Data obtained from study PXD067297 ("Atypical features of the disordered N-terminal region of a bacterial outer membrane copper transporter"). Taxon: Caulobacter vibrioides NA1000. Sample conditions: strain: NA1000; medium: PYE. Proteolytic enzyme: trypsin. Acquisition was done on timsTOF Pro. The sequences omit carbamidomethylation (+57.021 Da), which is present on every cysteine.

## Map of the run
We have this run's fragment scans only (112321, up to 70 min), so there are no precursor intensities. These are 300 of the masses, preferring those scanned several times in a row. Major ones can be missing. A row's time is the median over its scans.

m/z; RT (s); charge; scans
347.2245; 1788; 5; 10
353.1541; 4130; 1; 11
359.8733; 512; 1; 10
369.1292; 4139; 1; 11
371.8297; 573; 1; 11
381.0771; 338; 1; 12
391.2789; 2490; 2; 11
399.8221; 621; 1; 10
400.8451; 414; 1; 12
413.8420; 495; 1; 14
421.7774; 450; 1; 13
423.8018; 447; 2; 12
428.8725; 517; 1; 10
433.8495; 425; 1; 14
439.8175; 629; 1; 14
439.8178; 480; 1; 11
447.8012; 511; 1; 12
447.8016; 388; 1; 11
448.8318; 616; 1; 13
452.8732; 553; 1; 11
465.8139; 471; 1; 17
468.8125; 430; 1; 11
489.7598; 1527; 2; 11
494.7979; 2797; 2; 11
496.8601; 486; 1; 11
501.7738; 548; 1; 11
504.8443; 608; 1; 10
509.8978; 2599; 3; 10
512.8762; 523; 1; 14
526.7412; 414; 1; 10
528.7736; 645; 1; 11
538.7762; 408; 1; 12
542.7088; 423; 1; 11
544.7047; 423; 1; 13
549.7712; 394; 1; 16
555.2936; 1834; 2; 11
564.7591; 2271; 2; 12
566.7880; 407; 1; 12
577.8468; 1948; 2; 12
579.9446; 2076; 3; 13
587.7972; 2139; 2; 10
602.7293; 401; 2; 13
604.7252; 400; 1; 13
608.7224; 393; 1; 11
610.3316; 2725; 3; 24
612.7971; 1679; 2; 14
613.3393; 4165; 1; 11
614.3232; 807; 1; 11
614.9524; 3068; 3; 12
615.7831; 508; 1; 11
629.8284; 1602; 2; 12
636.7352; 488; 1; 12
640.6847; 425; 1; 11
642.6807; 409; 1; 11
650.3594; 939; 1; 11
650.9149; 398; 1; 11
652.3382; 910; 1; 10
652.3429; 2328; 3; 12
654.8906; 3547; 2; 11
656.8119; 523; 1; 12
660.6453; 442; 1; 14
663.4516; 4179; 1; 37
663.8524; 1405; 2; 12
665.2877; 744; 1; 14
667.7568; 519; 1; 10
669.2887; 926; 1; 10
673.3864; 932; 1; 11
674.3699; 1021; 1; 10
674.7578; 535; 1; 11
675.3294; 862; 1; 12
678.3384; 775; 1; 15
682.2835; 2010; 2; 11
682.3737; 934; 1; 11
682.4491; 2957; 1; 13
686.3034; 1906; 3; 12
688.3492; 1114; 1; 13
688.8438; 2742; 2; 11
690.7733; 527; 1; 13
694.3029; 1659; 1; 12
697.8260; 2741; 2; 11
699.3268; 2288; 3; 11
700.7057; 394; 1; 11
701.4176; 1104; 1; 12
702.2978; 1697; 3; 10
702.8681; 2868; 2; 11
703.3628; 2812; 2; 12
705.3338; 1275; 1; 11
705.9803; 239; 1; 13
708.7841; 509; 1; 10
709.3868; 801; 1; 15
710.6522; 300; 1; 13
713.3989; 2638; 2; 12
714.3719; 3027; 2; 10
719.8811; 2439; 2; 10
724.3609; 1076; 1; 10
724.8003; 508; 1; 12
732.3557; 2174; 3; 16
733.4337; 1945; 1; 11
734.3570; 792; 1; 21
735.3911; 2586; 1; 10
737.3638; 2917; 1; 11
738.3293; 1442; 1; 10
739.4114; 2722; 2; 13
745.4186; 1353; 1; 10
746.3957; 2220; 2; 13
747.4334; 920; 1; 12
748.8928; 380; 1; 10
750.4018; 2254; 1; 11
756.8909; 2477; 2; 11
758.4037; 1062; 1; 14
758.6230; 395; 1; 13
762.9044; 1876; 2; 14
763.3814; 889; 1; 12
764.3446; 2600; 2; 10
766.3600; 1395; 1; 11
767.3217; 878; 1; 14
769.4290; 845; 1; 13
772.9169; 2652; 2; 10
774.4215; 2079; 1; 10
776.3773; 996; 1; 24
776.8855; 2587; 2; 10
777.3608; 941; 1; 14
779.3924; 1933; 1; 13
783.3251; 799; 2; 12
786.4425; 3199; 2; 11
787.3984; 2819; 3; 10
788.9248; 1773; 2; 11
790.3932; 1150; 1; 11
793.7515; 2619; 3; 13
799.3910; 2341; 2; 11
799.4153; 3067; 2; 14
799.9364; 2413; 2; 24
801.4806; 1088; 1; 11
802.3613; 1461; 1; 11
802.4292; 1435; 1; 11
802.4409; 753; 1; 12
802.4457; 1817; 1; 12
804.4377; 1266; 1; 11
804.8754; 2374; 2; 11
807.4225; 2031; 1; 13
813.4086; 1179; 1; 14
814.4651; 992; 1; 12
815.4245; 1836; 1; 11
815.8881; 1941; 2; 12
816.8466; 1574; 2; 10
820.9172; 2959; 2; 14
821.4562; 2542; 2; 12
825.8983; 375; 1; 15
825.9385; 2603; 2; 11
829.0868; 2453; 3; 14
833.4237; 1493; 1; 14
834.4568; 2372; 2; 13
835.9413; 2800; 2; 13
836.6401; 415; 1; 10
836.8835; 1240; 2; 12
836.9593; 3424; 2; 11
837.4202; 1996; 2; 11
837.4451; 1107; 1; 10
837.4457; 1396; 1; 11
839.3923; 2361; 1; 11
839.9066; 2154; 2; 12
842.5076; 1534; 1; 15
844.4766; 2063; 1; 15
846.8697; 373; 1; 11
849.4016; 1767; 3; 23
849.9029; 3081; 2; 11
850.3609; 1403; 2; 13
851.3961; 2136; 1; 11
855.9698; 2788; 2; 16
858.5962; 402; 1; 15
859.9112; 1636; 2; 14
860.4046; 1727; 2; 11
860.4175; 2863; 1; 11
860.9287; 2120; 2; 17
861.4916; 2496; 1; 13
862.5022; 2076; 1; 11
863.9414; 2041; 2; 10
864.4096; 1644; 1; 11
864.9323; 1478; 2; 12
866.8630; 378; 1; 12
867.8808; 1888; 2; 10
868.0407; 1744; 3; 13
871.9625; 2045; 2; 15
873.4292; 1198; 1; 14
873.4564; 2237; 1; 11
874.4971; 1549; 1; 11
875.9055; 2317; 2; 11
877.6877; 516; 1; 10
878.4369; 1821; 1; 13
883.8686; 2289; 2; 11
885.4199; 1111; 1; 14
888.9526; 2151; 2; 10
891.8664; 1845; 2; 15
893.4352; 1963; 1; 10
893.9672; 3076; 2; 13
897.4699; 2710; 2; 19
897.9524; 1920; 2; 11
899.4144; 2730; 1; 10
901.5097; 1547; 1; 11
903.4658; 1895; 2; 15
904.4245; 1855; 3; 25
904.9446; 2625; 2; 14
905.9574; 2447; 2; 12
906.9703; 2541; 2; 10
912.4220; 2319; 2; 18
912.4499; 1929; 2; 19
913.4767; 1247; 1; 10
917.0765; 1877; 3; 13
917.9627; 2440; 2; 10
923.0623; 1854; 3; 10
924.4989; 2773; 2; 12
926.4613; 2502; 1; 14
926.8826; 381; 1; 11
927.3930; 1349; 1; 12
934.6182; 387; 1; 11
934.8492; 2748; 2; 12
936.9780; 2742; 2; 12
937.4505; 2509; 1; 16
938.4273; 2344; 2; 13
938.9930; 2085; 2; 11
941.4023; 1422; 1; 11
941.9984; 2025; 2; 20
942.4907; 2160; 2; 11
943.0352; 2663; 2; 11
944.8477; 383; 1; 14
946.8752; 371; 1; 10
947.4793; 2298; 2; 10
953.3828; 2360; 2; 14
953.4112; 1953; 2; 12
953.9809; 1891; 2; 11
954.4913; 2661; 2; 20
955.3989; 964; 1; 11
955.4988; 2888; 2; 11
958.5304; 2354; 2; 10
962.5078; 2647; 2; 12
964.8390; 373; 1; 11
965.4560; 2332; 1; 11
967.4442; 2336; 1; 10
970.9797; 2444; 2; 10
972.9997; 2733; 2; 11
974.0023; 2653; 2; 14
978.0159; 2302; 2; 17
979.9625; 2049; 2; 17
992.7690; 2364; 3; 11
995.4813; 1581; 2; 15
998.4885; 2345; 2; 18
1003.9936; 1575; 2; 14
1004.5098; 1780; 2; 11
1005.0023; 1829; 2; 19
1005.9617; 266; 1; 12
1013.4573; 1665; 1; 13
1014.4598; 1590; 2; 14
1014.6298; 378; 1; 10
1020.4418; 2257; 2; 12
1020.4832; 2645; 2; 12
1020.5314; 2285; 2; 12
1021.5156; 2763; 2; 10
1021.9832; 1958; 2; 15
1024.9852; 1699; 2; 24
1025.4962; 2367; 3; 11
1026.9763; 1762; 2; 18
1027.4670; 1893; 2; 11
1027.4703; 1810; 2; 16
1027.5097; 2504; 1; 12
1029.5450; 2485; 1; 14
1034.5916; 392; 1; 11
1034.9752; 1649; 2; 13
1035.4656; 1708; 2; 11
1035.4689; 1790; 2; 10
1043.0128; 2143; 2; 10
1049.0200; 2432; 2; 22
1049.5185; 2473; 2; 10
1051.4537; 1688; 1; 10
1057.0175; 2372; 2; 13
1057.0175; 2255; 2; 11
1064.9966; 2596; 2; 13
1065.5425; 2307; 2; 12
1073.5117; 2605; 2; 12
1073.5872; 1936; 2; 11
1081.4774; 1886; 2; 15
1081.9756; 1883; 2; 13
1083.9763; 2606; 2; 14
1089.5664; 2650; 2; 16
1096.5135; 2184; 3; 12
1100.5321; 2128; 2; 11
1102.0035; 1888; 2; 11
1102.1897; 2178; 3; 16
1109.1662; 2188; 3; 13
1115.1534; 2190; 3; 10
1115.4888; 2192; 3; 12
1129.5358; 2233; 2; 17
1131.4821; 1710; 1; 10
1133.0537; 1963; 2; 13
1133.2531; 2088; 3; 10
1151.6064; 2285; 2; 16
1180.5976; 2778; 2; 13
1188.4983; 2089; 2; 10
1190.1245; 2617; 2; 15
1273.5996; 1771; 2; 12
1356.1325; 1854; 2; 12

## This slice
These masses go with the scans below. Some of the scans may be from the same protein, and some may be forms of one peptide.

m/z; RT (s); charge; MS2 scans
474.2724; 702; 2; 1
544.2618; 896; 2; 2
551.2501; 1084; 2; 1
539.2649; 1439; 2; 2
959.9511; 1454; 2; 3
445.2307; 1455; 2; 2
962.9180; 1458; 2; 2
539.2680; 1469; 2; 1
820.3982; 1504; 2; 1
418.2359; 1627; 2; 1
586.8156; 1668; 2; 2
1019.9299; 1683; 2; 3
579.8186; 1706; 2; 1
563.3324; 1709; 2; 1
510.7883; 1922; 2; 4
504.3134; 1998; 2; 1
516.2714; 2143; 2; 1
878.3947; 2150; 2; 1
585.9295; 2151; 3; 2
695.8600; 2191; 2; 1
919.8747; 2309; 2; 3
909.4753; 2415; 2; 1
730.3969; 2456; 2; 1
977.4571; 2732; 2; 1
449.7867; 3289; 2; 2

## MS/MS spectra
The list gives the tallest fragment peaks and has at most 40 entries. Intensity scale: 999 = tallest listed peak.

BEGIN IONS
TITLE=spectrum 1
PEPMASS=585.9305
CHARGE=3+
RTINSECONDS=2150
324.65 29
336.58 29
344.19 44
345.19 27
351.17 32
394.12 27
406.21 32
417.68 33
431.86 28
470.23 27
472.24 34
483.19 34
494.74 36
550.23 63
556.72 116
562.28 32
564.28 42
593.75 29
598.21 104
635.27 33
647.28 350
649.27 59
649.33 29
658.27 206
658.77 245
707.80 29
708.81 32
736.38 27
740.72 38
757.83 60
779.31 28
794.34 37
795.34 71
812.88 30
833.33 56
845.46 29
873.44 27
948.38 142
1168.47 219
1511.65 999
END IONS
Fragment matches: y14 (1511.65) | y6 (647.28) | y12^2 M+1 (658.77) | y11 (1168.47) | y12^2 (658.27) | y9 (948.38) | y5 (550.23) | y12-H2O^2 (649.27) | int. PVFGY (564.28) | int. FGYD (483.19) | y15^2 (812.88) | y13^2 (707.80) | int. YDD (394.12)
Matches:
1. MLPVFGYDDAPHGHAE [confident]
Protein: Acyl-CoA dehydrogenase (CCNA_00726, A0A0H3C5E8)

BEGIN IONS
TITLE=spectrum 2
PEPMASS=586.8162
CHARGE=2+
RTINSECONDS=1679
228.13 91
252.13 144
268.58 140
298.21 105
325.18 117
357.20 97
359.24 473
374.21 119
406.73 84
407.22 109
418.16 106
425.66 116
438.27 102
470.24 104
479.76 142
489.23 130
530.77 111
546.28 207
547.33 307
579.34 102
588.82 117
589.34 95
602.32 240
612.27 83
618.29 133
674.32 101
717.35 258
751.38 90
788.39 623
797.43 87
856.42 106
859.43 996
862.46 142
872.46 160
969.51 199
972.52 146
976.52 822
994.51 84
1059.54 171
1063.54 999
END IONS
Fragment matches: y8 (859.43) | y7 (788.39) | y6 (717.35) | y5 (602.32) | y10 (1059.54) | y9 (972.52) | y3 (374.21) | b5-H2O (438.27) | y3-NH3 (357.20)
Matches:
1. ISIAADDLAQR [confident]
Protein: Methyl-accepting chemotaxis protein (CCNA_02364, A0A0H3CBW6)

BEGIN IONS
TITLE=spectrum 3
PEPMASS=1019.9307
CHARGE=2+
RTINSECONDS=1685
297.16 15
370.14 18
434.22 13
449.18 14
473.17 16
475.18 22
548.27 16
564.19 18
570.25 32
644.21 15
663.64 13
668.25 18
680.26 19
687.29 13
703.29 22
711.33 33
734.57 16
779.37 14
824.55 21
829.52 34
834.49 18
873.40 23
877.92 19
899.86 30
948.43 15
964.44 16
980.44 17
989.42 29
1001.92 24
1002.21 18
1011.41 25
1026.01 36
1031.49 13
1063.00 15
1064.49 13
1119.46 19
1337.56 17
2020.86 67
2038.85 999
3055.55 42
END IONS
Fragment matches: p (2038.85) | y6 (711.33) | b6-H2O (570.25) | y8 (989.42) | p-NH3^2 (1011.41) | b7 (703.29) | y5 (548.27) | y4 (434.22)
Matches:
1. LQSDGSDFAEDYYNDTAK [fairly confident]
Protein: Methyl-accepting chemotaxis protein (CCNA_02364, A0A0H3CBW6)

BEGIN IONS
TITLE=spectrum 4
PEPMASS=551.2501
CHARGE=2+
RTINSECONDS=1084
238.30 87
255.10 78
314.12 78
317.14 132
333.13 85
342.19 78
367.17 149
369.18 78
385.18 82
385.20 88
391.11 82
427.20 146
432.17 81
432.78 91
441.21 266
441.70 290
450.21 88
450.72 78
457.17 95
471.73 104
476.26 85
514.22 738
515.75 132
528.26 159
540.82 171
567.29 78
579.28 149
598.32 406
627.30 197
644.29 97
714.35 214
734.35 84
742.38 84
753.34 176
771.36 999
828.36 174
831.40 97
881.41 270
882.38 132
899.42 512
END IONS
Fragment matches: y8 (771.36) | y5 (514.22) | y9 (899.42) | y9-NH3^2 (441.70) | y9-H2O (881.41) | y9-H2O^2 (441.21) | y7 (714.35) | y6 (627.30) | y8-H2O (753.34) | int. SAAH (367.17) | y4 (427.20) | y9-NH3 (882.38) | y9^2 (450.21) | b3-NH3 (314.12)
Matches:
1. AMQGSISAAHE [confident]
Protein: Methyl-accepting chemotaxis protein (CCNA_02364, A0A0H3CBW6)

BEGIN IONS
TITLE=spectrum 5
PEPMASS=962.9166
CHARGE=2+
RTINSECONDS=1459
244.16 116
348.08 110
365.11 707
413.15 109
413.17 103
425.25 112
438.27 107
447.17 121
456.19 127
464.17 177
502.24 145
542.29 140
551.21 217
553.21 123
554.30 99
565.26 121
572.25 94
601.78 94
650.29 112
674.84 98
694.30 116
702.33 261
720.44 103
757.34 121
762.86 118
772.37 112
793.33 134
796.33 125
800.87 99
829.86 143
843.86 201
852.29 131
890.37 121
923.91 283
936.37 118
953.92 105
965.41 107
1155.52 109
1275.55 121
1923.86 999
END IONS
Fragment matches: y3 (365.11) | b6 (702.33) | y5 (551.21) | y4 (464.17) | b5 (542.29) | b12 (1275.55) | y6 (650.29) | p-H2O^2 (953.92)
Matches:
1. TIQQACADTGTQVSVCGE [fairly confident]
Protein: phosphoenolpyruvate--protein phosphotransferase (ptsP, A0A0H3C823)

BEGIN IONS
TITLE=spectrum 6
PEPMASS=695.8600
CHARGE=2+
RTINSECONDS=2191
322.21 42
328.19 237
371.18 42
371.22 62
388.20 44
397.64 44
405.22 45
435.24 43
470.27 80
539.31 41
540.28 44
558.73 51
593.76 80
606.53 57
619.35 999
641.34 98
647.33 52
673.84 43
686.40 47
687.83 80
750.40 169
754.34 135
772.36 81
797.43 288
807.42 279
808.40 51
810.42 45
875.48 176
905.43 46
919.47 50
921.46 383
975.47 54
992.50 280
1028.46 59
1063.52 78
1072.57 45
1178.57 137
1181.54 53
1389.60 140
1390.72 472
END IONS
Fragment matches: y5 (619.35) | p (1390.72) | y8 (921.46) | y9 (992.50) | y7 (807.42) | b3 (328.19) | y6 (750.40) | y11 (1178.57) | b8-H2O (754.34) | b7 (641.34) | b8 (772.36) | b5 (470.27) | y10 (1063.52) | y9-NH3 (975.47) | y3-H2O (405.22)
Matches:
1. VLDAANGMPVTFR [confident]
Protein: phosphoenolpyruvate--protein phosphotransferase (ptsP, A0A0H3C823)

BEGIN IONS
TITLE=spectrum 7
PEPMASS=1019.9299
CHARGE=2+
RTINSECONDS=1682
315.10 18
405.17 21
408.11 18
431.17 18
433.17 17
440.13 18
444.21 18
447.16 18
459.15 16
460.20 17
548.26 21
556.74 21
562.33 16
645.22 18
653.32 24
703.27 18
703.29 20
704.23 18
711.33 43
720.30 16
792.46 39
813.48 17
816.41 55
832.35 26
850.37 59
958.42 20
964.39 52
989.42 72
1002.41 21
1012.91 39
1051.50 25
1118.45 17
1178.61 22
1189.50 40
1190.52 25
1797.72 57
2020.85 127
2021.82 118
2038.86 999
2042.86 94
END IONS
The same precursor as scan 3 and at about the same time. The peaks in common include scan 3's b7, y5, y6 and y8.
Fragment matches: p (2038.86) | y8 (989.42) | b8 (850.37) | y16 (1797.72) | y6 (711.33) | y10 (1189.50) | b8-H2O (832.35) | y5 (548.26) | b7 (703.29) | b4 (444.21) | y9 (1118.45)
Matches:
1. LQSDGSDFAEDYYNDTAK [fairly confident]
Protein: Methyl-accepting chemotaxis protein (CCNA_02364, A0A0H3CBW6)

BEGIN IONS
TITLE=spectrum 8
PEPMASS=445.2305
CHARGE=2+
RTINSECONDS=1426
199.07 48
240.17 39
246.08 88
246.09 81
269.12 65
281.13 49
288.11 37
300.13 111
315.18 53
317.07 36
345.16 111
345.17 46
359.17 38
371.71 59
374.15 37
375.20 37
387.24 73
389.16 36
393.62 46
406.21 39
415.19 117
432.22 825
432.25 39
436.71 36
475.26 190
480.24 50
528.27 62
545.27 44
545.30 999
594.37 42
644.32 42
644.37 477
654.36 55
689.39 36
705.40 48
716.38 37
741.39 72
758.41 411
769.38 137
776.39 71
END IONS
Fragment matches: y5 (545.30) | y4 (432.22) | y6 (644.37) | y7 (758.41) | y4-NH3 (415.19) | b3 (345.16) | b2 (246.09) | y7-NH3 (741.39) | y5-NH3 (528.27) | y3 (375.20) | p-NH3^2 (436.71)
Matches:
1. MNVLGAER [confident]
Protein: Acyl-CoA dehydrogenase (CCNA_00726, A0A0H3C5E8)

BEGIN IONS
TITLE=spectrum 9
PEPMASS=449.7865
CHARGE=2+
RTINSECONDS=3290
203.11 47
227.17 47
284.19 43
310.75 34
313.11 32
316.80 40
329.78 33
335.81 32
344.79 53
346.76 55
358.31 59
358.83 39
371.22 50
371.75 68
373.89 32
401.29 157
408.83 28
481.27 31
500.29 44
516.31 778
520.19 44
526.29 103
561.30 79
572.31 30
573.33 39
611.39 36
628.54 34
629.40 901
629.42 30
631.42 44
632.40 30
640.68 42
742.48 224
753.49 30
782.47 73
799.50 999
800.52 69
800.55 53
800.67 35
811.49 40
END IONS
Fragment matches: y7 (799.50) | y5 (629.40) | y4 (516.31) | y6 (742.48) | y3 (401.29) | y7-NH3 (782.47) | int. IL (227.17) | int. GIL (284.19)
Matches:
1. VGILDLLR [confident]
Protein: DctA-YdbH superfamily protein (CCNA_03665, A0A0H3CCS4)

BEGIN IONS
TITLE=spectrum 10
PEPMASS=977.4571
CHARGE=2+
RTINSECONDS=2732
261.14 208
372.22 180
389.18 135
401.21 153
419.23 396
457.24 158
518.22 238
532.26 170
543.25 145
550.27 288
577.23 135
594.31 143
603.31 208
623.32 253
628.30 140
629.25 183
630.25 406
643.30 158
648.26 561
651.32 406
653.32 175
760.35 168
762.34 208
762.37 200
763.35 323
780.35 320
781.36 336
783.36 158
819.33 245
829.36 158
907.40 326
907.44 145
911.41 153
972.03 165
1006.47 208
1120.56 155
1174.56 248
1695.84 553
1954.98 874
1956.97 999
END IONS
Fragment matches: b6 (651.32) | b4 (419.23) | y9 (907.40) | b7 (780.35) | b5 (550.27) | a6 (623.32) | y12 (1174.56) | y8-NH3 (819.33) | y2 (261.14) | b7-H2O (762.34) | y10 (1006.47) | b5-H2O (532.26)
Matches:
1. SAFLMTEPAVASSDATNIE [fairly confident]
Protein: Acyl-CoA dehydrogenase (CCNA_00726, A0A0H3C5E8)

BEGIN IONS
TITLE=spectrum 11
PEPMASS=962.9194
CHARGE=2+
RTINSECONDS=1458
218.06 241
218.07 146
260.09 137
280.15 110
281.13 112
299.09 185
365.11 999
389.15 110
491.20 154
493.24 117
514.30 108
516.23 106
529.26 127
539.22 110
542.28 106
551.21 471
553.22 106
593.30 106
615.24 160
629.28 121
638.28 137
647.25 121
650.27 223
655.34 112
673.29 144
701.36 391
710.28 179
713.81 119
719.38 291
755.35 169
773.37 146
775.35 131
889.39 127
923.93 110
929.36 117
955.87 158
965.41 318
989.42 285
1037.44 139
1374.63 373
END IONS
Same precursor as scan 5 and at about the same time. Recurring here: that scan's b5, y3 and y5.
Fragment matches: y3 (365.11) | y5 (551.21) | b13 (1374.63) | b9 (989.42) | y6 (650.27) | b7-H2O (755.35) | b7 (773.37) | y10 (1037.44) | b5 (542.28)
Matches:
1. TIQQACADTGTQVSVCGE [fairly confident]
Protein: phosphoenolpyruvate--protein phosphotransferase (ptsP, A0A0H3C823)

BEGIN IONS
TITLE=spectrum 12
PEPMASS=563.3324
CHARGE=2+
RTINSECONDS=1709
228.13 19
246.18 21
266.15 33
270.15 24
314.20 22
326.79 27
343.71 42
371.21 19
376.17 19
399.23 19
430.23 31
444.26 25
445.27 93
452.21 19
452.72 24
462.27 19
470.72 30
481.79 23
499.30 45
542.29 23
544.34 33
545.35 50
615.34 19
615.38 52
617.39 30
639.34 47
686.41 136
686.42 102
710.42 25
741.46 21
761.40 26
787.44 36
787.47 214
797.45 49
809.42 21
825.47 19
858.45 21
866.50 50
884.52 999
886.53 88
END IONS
Fragment matches: y9 (884.52) | y8 (787.47) | y7 (686.42) | y4 (445.27) | y6 (615.38) | y9-H2O (866.50) | y10^2 (499.30) | y7^2 (343.71) | y5 (544.34) | y2 (246.18) | int. VQ (228.13)
Matches:
1. AGLPTAAVQAVK [confident]
Protein: Gamma-glutamyl phosphate reductase (proA, Q9A2X6)

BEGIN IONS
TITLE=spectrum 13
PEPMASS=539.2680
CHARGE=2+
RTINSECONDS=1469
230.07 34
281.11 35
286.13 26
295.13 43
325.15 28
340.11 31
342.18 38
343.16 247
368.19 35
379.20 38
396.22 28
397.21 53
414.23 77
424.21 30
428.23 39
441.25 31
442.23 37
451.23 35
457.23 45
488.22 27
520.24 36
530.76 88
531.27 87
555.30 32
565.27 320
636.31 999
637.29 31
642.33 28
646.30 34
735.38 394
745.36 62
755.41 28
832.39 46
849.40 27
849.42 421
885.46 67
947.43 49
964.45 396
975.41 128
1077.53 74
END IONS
Fragment matches: y5 (636.31) | y7 (849.42) | y8 (964.45) | y6 (735.38) | y4 (565.27) | b3 (343.16) | p-NH3^2 (530.76) | a4 (414.23) | p (1077.53) | y8-NH3 (947.43) | y7-NH3 (832.39) | b8-NH3^2 (457.23) | y2 (295.13) | b4 (442.23) | y3 (451.23) | y6^2 (368.19) | int. VANR (441.25) | b4-H2O (424.21) | b3-H2O (325.15)
Matches:
1. LDNVANRFE [confident]
Protein: LptE superfamily protein (CCNA_03866, A0A0H3CG81)

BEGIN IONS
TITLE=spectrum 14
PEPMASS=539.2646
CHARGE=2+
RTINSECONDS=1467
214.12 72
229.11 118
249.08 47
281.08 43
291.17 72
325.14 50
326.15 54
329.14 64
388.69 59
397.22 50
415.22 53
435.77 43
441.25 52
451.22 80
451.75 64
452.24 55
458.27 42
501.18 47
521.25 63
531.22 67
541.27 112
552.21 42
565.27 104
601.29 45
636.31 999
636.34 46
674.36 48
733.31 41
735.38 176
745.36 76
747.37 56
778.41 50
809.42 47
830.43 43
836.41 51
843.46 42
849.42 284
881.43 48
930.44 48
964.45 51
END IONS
The same precursor as scan 13 and at about the same time. Recurring here: that scan's y3, y4, y5, y6, y7 and y8.
Fragment matches: y5 (636.31) | y7 (849.42) | y6 (735.38) | b2 (229.11) | y4 (565.27) | y3 (451.22) | int. NV (214.12) | y8 (964.45) | b3-H2O (325.14)
Matches:
1. LDNVANRFE [confident]
Protein: LptE superfamily protein (CCNA_03866, A0A0H3CG81)

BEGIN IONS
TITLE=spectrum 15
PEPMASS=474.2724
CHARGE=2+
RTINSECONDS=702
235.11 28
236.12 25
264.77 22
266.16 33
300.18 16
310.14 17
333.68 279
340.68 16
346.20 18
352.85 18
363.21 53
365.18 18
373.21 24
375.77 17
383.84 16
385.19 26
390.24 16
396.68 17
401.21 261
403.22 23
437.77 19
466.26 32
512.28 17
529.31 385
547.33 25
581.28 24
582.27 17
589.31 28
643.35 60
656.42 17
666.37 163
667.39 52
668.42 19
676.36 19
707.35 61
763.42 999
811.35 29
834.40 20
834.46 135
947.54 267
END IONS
Fragment matches: y6 (763.42) | y4 (529.31) | y5^2 (333.68) | p (947.54) | y3 (401.21) | y5 (666.37) | y7 (834.46) | int. PHK (363.21) | int. HK (266.16) | b5 (547.33) | y6-H2O^2 (373.21) | y4-NH3 (512.28)
Matches:
1. LAPHKPER [confident]
Protein: phosphoenolpyruvate--protein phosphotransferase (ptsP, A0A0H3C823)

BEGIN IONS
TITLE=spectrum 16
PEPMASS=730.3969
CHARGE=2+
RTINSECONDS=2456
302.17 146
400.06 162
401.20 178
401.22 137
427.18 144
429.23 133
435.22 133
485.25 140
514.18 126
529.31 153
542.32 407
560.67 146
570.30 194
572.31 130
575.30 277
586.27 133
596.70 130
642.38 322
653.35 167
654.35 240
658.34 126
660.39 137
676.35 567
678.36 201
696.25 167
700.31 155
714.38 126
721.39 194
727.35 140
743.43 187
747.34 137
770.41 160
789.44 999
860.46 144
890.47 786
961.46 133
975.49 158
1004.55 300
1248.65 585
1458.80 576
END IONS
Fragment matches: y7 (789.44) | y8 (890.47) | y6 (676.35) | y5 (575.30) | p-H2O^2 (721.39) | b6-H2O (653.35) | y6-H2O (658.34)
Matches:
1. VLDELTLTKADLE [fairly confident]
Protein: Keratin, type I cytoskeletal 10 (KRT10, P13645, Homo sapiens) (or a close relative), a common contaminant

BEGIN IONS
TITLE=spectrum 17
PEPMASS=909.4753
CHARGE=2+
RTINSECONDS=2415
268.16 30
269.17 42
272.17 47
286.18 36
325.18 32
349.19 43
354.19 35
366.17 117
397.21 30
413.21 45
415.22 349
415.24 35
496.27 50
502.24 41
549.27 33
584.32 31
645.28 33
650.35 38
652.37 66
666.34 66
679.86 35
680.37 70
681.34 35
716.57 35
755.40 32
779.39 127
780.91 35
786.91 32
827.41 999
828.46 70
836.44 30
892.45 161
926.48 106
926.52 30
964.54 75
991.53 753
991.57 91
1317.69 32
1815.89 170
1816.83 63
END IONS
Fragment matches: y8 (827.41) | b9 (991.53) | y4 (415.22) | b8 (892.45) | y9 (926.48) | b9^2 (496.27) | y5 (502.24) | int. PGI (268.16) | y4-H2O (397.21)
Matches:
1. HAQQSQVLVPLDSPGIE [fairly confident]
Protein: Acyl-CoA dehydrogenase (CCNA_00726, A0A0H3C5E8)

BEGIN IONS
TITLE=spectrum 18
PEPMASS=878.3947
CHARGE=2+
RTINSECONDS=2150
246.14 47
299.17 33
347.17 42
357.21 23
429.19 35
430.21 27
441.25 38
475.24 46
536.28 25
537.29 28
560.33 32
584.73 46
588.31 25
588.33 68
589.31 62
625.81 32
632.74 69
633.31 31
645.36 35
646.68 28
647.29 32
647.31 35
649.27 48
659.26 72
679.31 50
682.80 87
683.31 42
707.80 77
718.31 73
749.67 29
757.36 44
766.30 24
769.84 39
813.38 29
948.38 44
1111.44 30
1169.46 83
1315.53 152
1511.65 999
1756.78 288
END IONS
Same neutral mass as scan 1, at another charge and at about the same time. Shared peaks include that scan's y6, y9, y13^2 and y14.
Fragment matches: y14 (1511.65) | y12 (1315.53) | y13^2 (707.80) | b5 (588.33) | int. PVFGYD (679.31) | y12-H2O^2 (649.27) | y11^2 (584.73) | y9 (948.38) | b4 (441.25) | a5 (560.33) | y6 (647.29) | y10 (1111.44)
Matches:
1. MLPVFGYDDAPHGHAE [fairly confident]
Protein: Acyl-CoA dehydrogenase (CCNA_00726, A0A0H3C5E8)

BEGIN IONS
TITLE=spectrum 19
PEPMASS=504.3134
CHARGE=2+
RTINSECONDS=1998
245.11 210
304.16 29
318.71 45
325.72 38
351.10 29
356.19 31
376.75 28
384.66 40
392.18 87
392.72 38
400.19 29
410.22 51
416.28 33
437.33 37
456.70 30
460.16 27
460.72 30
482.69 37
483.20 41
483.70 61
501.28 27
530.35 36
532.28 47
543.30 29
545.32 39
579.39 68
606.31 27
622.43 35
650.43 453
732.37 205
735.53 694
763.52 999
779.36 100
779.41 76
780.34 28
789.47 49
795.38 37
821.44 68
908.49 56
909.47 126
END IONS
Fragment matches: b7 (763.52) | b6 (650.43) | y2 (245.11) | b5 (579.39) | b6^2 (325.72) | a6 (622.43)
Matches:
1. IVRPIAIPE [doubtful]
Protein: Methyl-accepting chemotaxis protein (CCNA_02364, A0A0H3CBW6), if the peptide is right

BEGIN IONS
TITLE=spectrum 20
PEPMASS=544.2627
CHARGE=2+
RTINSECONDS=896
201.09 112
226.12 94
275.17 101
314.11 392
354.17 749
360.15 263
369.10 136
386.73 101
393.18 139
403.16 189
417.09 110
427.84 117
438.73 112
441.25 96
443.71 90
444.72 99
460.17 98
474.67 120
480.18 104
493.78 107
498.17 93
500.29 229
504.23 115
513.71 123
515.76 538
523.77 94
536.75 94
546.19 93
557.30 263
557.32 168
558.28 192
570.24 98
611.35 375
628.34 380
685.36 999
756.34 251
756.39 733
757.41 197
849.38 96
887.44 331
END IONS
Fragment matches: y8 (685.36) | int. GPAQ (354.17) | y9 (756.39) | b3-H2O (314.11) | y7 (628.34) | y10 (887.44) | y6 (557.30) | b9 (756.34) | y5 (500.29) | b4 (403.16) | b2 (201.09) | b7-H2O (570.24)
Matches:
1. EAMAGAGPAQGK [confident]
Protein: phosphoenolpyruvate--protein phosphotransferase (ptsP, A0A0H3C823)

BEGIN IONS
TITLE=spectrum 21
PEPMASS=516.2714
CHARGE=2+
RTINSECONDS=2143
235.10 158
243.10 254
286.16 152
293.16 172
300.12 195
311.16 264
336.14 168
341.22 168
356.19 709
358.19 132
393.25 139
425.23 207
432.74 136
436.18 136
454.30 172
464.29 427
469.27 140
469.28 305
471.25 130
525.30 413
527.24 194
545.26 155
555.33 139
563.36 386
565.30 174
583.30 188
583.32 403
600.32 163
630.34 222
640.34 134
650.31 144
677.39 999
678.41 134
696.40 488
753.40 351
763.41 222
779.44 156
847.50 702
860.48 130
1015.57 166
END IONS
Fragment matches: b3 (356.19) | b6 (696.40) | b5 (583.32) | b4 (469.28) | b2 (243.10) | b5-H2O (565.30) | int. ILNL (454.30) | y3 (336.14) | int. ILN (341.22) | b7-H2O (779.44) | y5-H2O (545.26) | a5 (555.33)
Matches:
1. NQILNLTTD [confident]
Protein: Keratin, type I cytoskeletal 10 (KRT10, P13645, Homo sapiens) (or a close relative), a common contaminant

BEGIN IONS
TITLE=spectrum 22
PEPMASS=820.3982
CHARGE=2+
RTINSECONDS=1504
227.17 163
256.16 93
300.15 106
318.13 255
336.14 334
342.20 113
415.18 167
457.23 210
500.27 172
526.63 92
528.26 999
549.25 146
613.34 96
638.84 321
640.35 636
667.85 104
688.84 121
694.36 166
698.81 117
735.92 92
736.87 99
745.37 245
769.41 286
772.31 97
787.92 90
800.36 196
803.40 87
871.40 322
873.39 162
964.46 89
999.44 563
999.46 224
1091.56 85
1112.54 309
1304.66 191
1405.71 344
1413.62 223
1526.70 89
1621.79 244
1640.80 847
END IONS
Fragment matches: b5 (528.26) | y11 (999.44) | b15 (1405.71) | y3 (336.14) | y10 (871.40) | y12 (1112.54) | b7 (769.41) | y3-H2O (318.13) | b16-NH3^2 (745.37) | y15 (1413.62) | b4 (457.23) | y9 (800.36) | b14 (1304.66) | a5 (500.27) | int. IDDA (415.18) | b15-H2O^2 (694.36) | b2 (227.17) | y6 (549.25) | y15-NH3^2 (698.81) | b3 (342.20) | int. DAI (300.15) | y16 (1526.70) | b11 (1091.56)
Matches:
1. IIDDAIQAHGGGGVTTD [confident]
Protein: Acyl-CoA dehydrogenase (CCNA_00726, A0A0H3C5E8)

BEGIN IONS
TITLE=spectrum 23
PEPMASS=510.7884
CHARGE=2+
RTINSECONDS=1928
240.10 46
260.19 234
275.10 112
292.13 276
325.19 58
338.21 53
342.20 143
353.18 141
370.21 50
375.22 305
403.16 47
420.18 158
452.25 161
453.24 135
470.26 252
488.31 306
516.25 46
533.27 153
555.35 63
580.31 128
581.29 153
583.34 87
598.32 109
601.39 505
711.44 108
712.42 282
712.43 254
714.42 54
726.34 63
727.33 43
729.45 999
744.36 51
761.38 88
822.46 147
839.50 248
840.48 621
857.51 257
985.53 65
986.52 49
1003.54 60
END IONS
Fragment matches: y6 (729.45) | y7-NH3 (840.48) | y5 (601.39) | y4 (488.31) | y3 (375.22) | y6-NH3 (712.42) | b2 (292.13) | y7 (857.51) | int. QLLD (470.26) | y7-H2O (839.50) | y2 (260.19) | b3 (420.18) | b4 (533.27) | int. LLD (342.20) | b2-NH3 (275.10) | y6-H2O (711.44) | b6 (761.38) | b6-NH3 (744.36) | int. QQL (370.21) | b3-NH3 (403.16) | b4-NH3 (516.25)
Matches:
1. YQQLLDIK [confident]
Protein: Keratin, type I cytoskeletal 10 (KRT10, P13645, Homo sapiens) (or a close relative), a common contaminant

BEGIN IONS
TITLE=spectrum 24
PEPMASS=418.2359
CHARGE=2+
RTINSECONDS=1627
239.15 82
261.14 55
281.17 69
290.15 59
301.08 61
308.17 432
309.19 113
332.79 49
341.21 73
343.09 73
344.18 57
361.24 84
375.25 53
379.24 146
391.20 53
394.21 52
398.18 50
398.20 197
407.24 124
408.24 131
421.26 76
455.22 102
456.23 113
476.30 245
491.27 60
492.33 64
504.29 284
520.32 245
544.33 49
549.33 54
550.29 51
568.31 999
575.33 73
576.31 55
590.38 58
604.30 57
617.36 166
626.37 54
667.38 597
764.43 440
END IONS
Fragment matches: y5 (568.31) | y6 (667.38) | y7 (764.43) | int. LGH (308.17) | int. PVLGH (504.29) | y3 (398.20) | int. VLGH (407.24) | y4 (455.22) | b6 (575.33) | y2 (261.14) | y5-H2O (550.29)
Matches:
1. APVLGHLE [confident]
Protein: Gamma-glutamyl phosphate reductase (proA, Q9A2X6)

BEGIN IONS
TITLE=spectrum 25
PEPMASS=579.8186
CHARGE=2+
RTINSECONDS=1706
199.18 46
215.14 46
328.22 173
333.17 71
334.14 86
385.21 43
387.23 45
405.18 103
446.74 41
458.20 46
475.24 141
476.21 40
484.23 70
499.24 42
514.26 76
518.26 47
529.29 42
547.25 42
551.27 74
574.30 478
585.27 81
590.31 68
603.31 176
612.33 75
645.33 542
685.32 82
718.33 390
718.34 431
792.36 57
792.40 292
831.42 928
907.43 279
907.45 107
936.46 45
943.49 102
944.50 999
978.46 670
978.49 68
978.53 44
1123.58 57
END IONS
Fragment matches: y9 (944.50) | y8 (831.42) | y7 (718.34) | y6 (603.31) | b3 (328.22) | y5 (475.24) | y3 (333.17) | b2 (215.14) | y10^2 (529.29)
Matches:
1. TLLIDQAAADK [confident]
Protein: Gamma-glutamyl phosphate reductase (proA, Q9A2X6)

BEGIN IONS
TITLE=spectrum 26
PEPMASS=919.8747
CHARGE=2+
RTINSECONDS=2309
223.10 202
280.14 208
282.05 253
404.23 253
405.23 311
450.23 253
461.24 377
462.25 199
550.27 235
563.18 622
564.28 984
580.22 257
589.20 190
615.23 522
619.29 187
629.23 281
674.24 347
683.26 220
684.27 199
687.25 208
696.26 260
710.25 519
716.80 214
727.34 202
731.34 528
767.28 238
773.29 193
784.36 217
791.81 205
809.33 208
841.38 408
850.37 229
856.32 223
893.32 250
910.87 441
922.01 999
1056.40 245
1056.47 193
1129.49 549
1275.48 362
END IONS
Fragment matches: y7 (564.28) | b7 (563.18) | y14 (1129.49) | b8 (710.25) | p-H2O^2 (910.87) | y10 (841.38) | b15 (1275.48) | y5 (450.23) | b11-H2O (893.32) | b9 (767.28) | y9 (784.36) | y8 (727.34)
Matches:
1. GSSGGGCFGGSSGGYGGLGGFG [fairly confident]
Protein: Keratin, type I cytoskeletal 10 (KRT10, P13645, Homo sapiens) (or a close relative), a common contaminant

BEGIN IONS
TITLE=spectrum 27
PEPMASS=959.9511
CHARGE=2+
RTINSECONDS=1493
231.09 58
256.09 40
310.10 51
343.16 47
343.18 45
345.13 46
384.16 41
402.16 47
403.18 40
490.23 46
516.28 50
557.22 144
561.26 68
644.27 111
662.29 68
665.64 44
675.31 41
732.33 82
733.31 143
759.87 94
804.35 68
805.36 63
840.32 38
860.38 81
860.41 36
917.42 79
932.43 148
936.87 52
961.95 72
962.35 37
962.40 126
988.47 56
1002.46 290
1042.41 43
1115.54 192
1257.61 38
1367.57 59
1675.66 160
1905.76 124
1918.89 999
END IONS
Fragment matches: p (1918.89) | y9 (1002.46) | y10 (1115.54) | b7 (733.31) | b6-H2O (644.27) | y6 (732.33) | y7 (860.38) | b9 (917.42) | b6 (662.29) | b8 (804.35) | b10 (988.47) | int. PYAAI (516.28) | b4 (402.16) | b3-H2O (256.09) | y12 (1257.61)
Matches:
1. SADQPYAAIAAQQDGQER [fairly confident]
Protein: LptE superfamily protein (CCNA_03866, A0A0H3CG81)

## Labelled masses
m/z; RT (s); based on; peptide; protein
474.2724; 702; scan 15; LAPHKPER; ptsP
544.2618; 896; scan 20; EAMAGAGPAQGK; ptsP
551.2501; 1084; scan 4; AMQGSISAAHE; Methyl-accepting chemotaxis protein (A0A0H3CBW6)
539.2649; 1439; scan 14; LDNVANRFE; LptE superfamily protein (A0A0H3CG81)
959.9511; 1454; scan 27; SADQPYAAIAAQQDGQER; LptE superfamily protein (A0A0H3CG81)
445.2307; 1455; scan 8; MNVLGAER; Acyl-CoA dehydrogenase (A0A0H3C5E8)
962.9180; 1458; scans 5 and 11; TIQQACADTGTQVSVCGE; ptsP
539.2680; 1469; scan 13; LDNVANRFE; LptE superfamily protein (A0A0H3CG81)
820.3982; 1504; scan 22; IIDDAIQAHGGGGVTTD; Acyl-CoA dehydrogenase (A0A0H3C5E8)
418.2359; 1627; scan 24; APVLGHLE; proA
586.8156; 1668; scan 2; ISIAADDLAQR; Methyl-accepting chemotaxis protein (A0A0H3CBW6)
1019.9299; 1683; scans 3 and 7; LQSDGSDFAEDYYNDTAK; Methyl-accepting chemotaxis protein (A0A0H3CBW6)
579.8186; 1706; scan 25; TLLIDQAAADK; proA
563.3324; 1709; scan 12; AGLPTAAVQAVK; proA
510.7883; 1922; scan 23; YQQLLDIK; KRT10 of Homo sapiens (or a close relative), a contaminant
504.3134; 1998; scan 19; IVRPIAIPE (only a guess); Methyl-accepting chemotaxis protein (A0A0H3CBW6), if the peptide is right
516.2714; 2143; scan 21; NQILNLTTD; KRT10 of Homo sapiens (or a close relative), a contaminant
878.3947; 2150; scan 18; MLPVFGYDDAPHGHAE; Acyl-CoA dehydrogenase (A0A0H3C5E8)
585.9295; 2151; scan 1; MLPVFGYDDAPHGHAE; Acyl-CoA dehydrogenase (A0A0H3C5E8)
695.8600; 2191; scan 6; VLDAANGMPVTFR; ptsP
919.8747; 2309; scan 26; GSSGGGCFGGSSGGYGGLGGFG; KRT10 of Homo sapiens (or a close relative), a contaminant
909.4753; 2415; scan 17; HAQQSQVLVPLDSPGIE; Acyl-CoA dehydrogenase (A0A0H3C5E8)
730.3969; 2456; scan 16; VLDELTLTKADLE; KRT10 of Homo sapiens (or a close relative), a contaminant
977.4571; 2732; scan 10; SAFLMTEPAVASSDATNIE; Acyl-CoA dehydrogenase (A0A0H3C5E8)
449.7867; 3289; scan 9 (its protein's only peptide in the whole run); VGILDLLR; DctA-YdbH superfamily protein (A0A0H3CCS4) (rests on one peptide)

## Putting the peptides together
- Scans 1, 8, 10, 17, 18 and 22: 5 peptides of Acyl-CoA dehydrogenase (CCNA_00726, A0A0H3C5E8). These scans cover residues 35-42, 144-162, 206-222, 226-241 and 363-379 of its 435 residues.
- Scans 2, 3, 4 and 7: 3 peptides of Methyl-accepting chemotaxis protein (CCNA_02364, A0A0H3CBW6). These scans cover residues 72-82, 153-170 and 493-503 of its 781 residues. Scan 19 may belong here too.
- Scans 5, 6, 11, 15 and 20: 4 peptides of phosphoenolpyruvate--protein phosphotransferase (ptsP, A0A0H3C823). These scans cover residues 20-31, 179-186, 499-511 and 666-683 of its 754 residues.
- Scans 12, 24 and 25: 3 peptides of Gamma-glutamyl phosphate reductase (proA, Q9A2X6). These scans cover residues 165-176, 215-222 and 258-268 of its 413 residues.
- Scans 13, 14 and 27: 2 peptides of LptE superfamily protein (CCNA_03866, A0A0H3CG81). These scans cover residues 87-95 and 126-143 of its 166 residues.
- Scans 16, 21, 23 and 26: 4 peptides of Keratin, type I cytoskeletal 10 (KRT10, P13645, Homo sapiens), a common contaminant. These scans cover residues 60-81, 208-216, 258-270 and 432-439 of its 584 residues.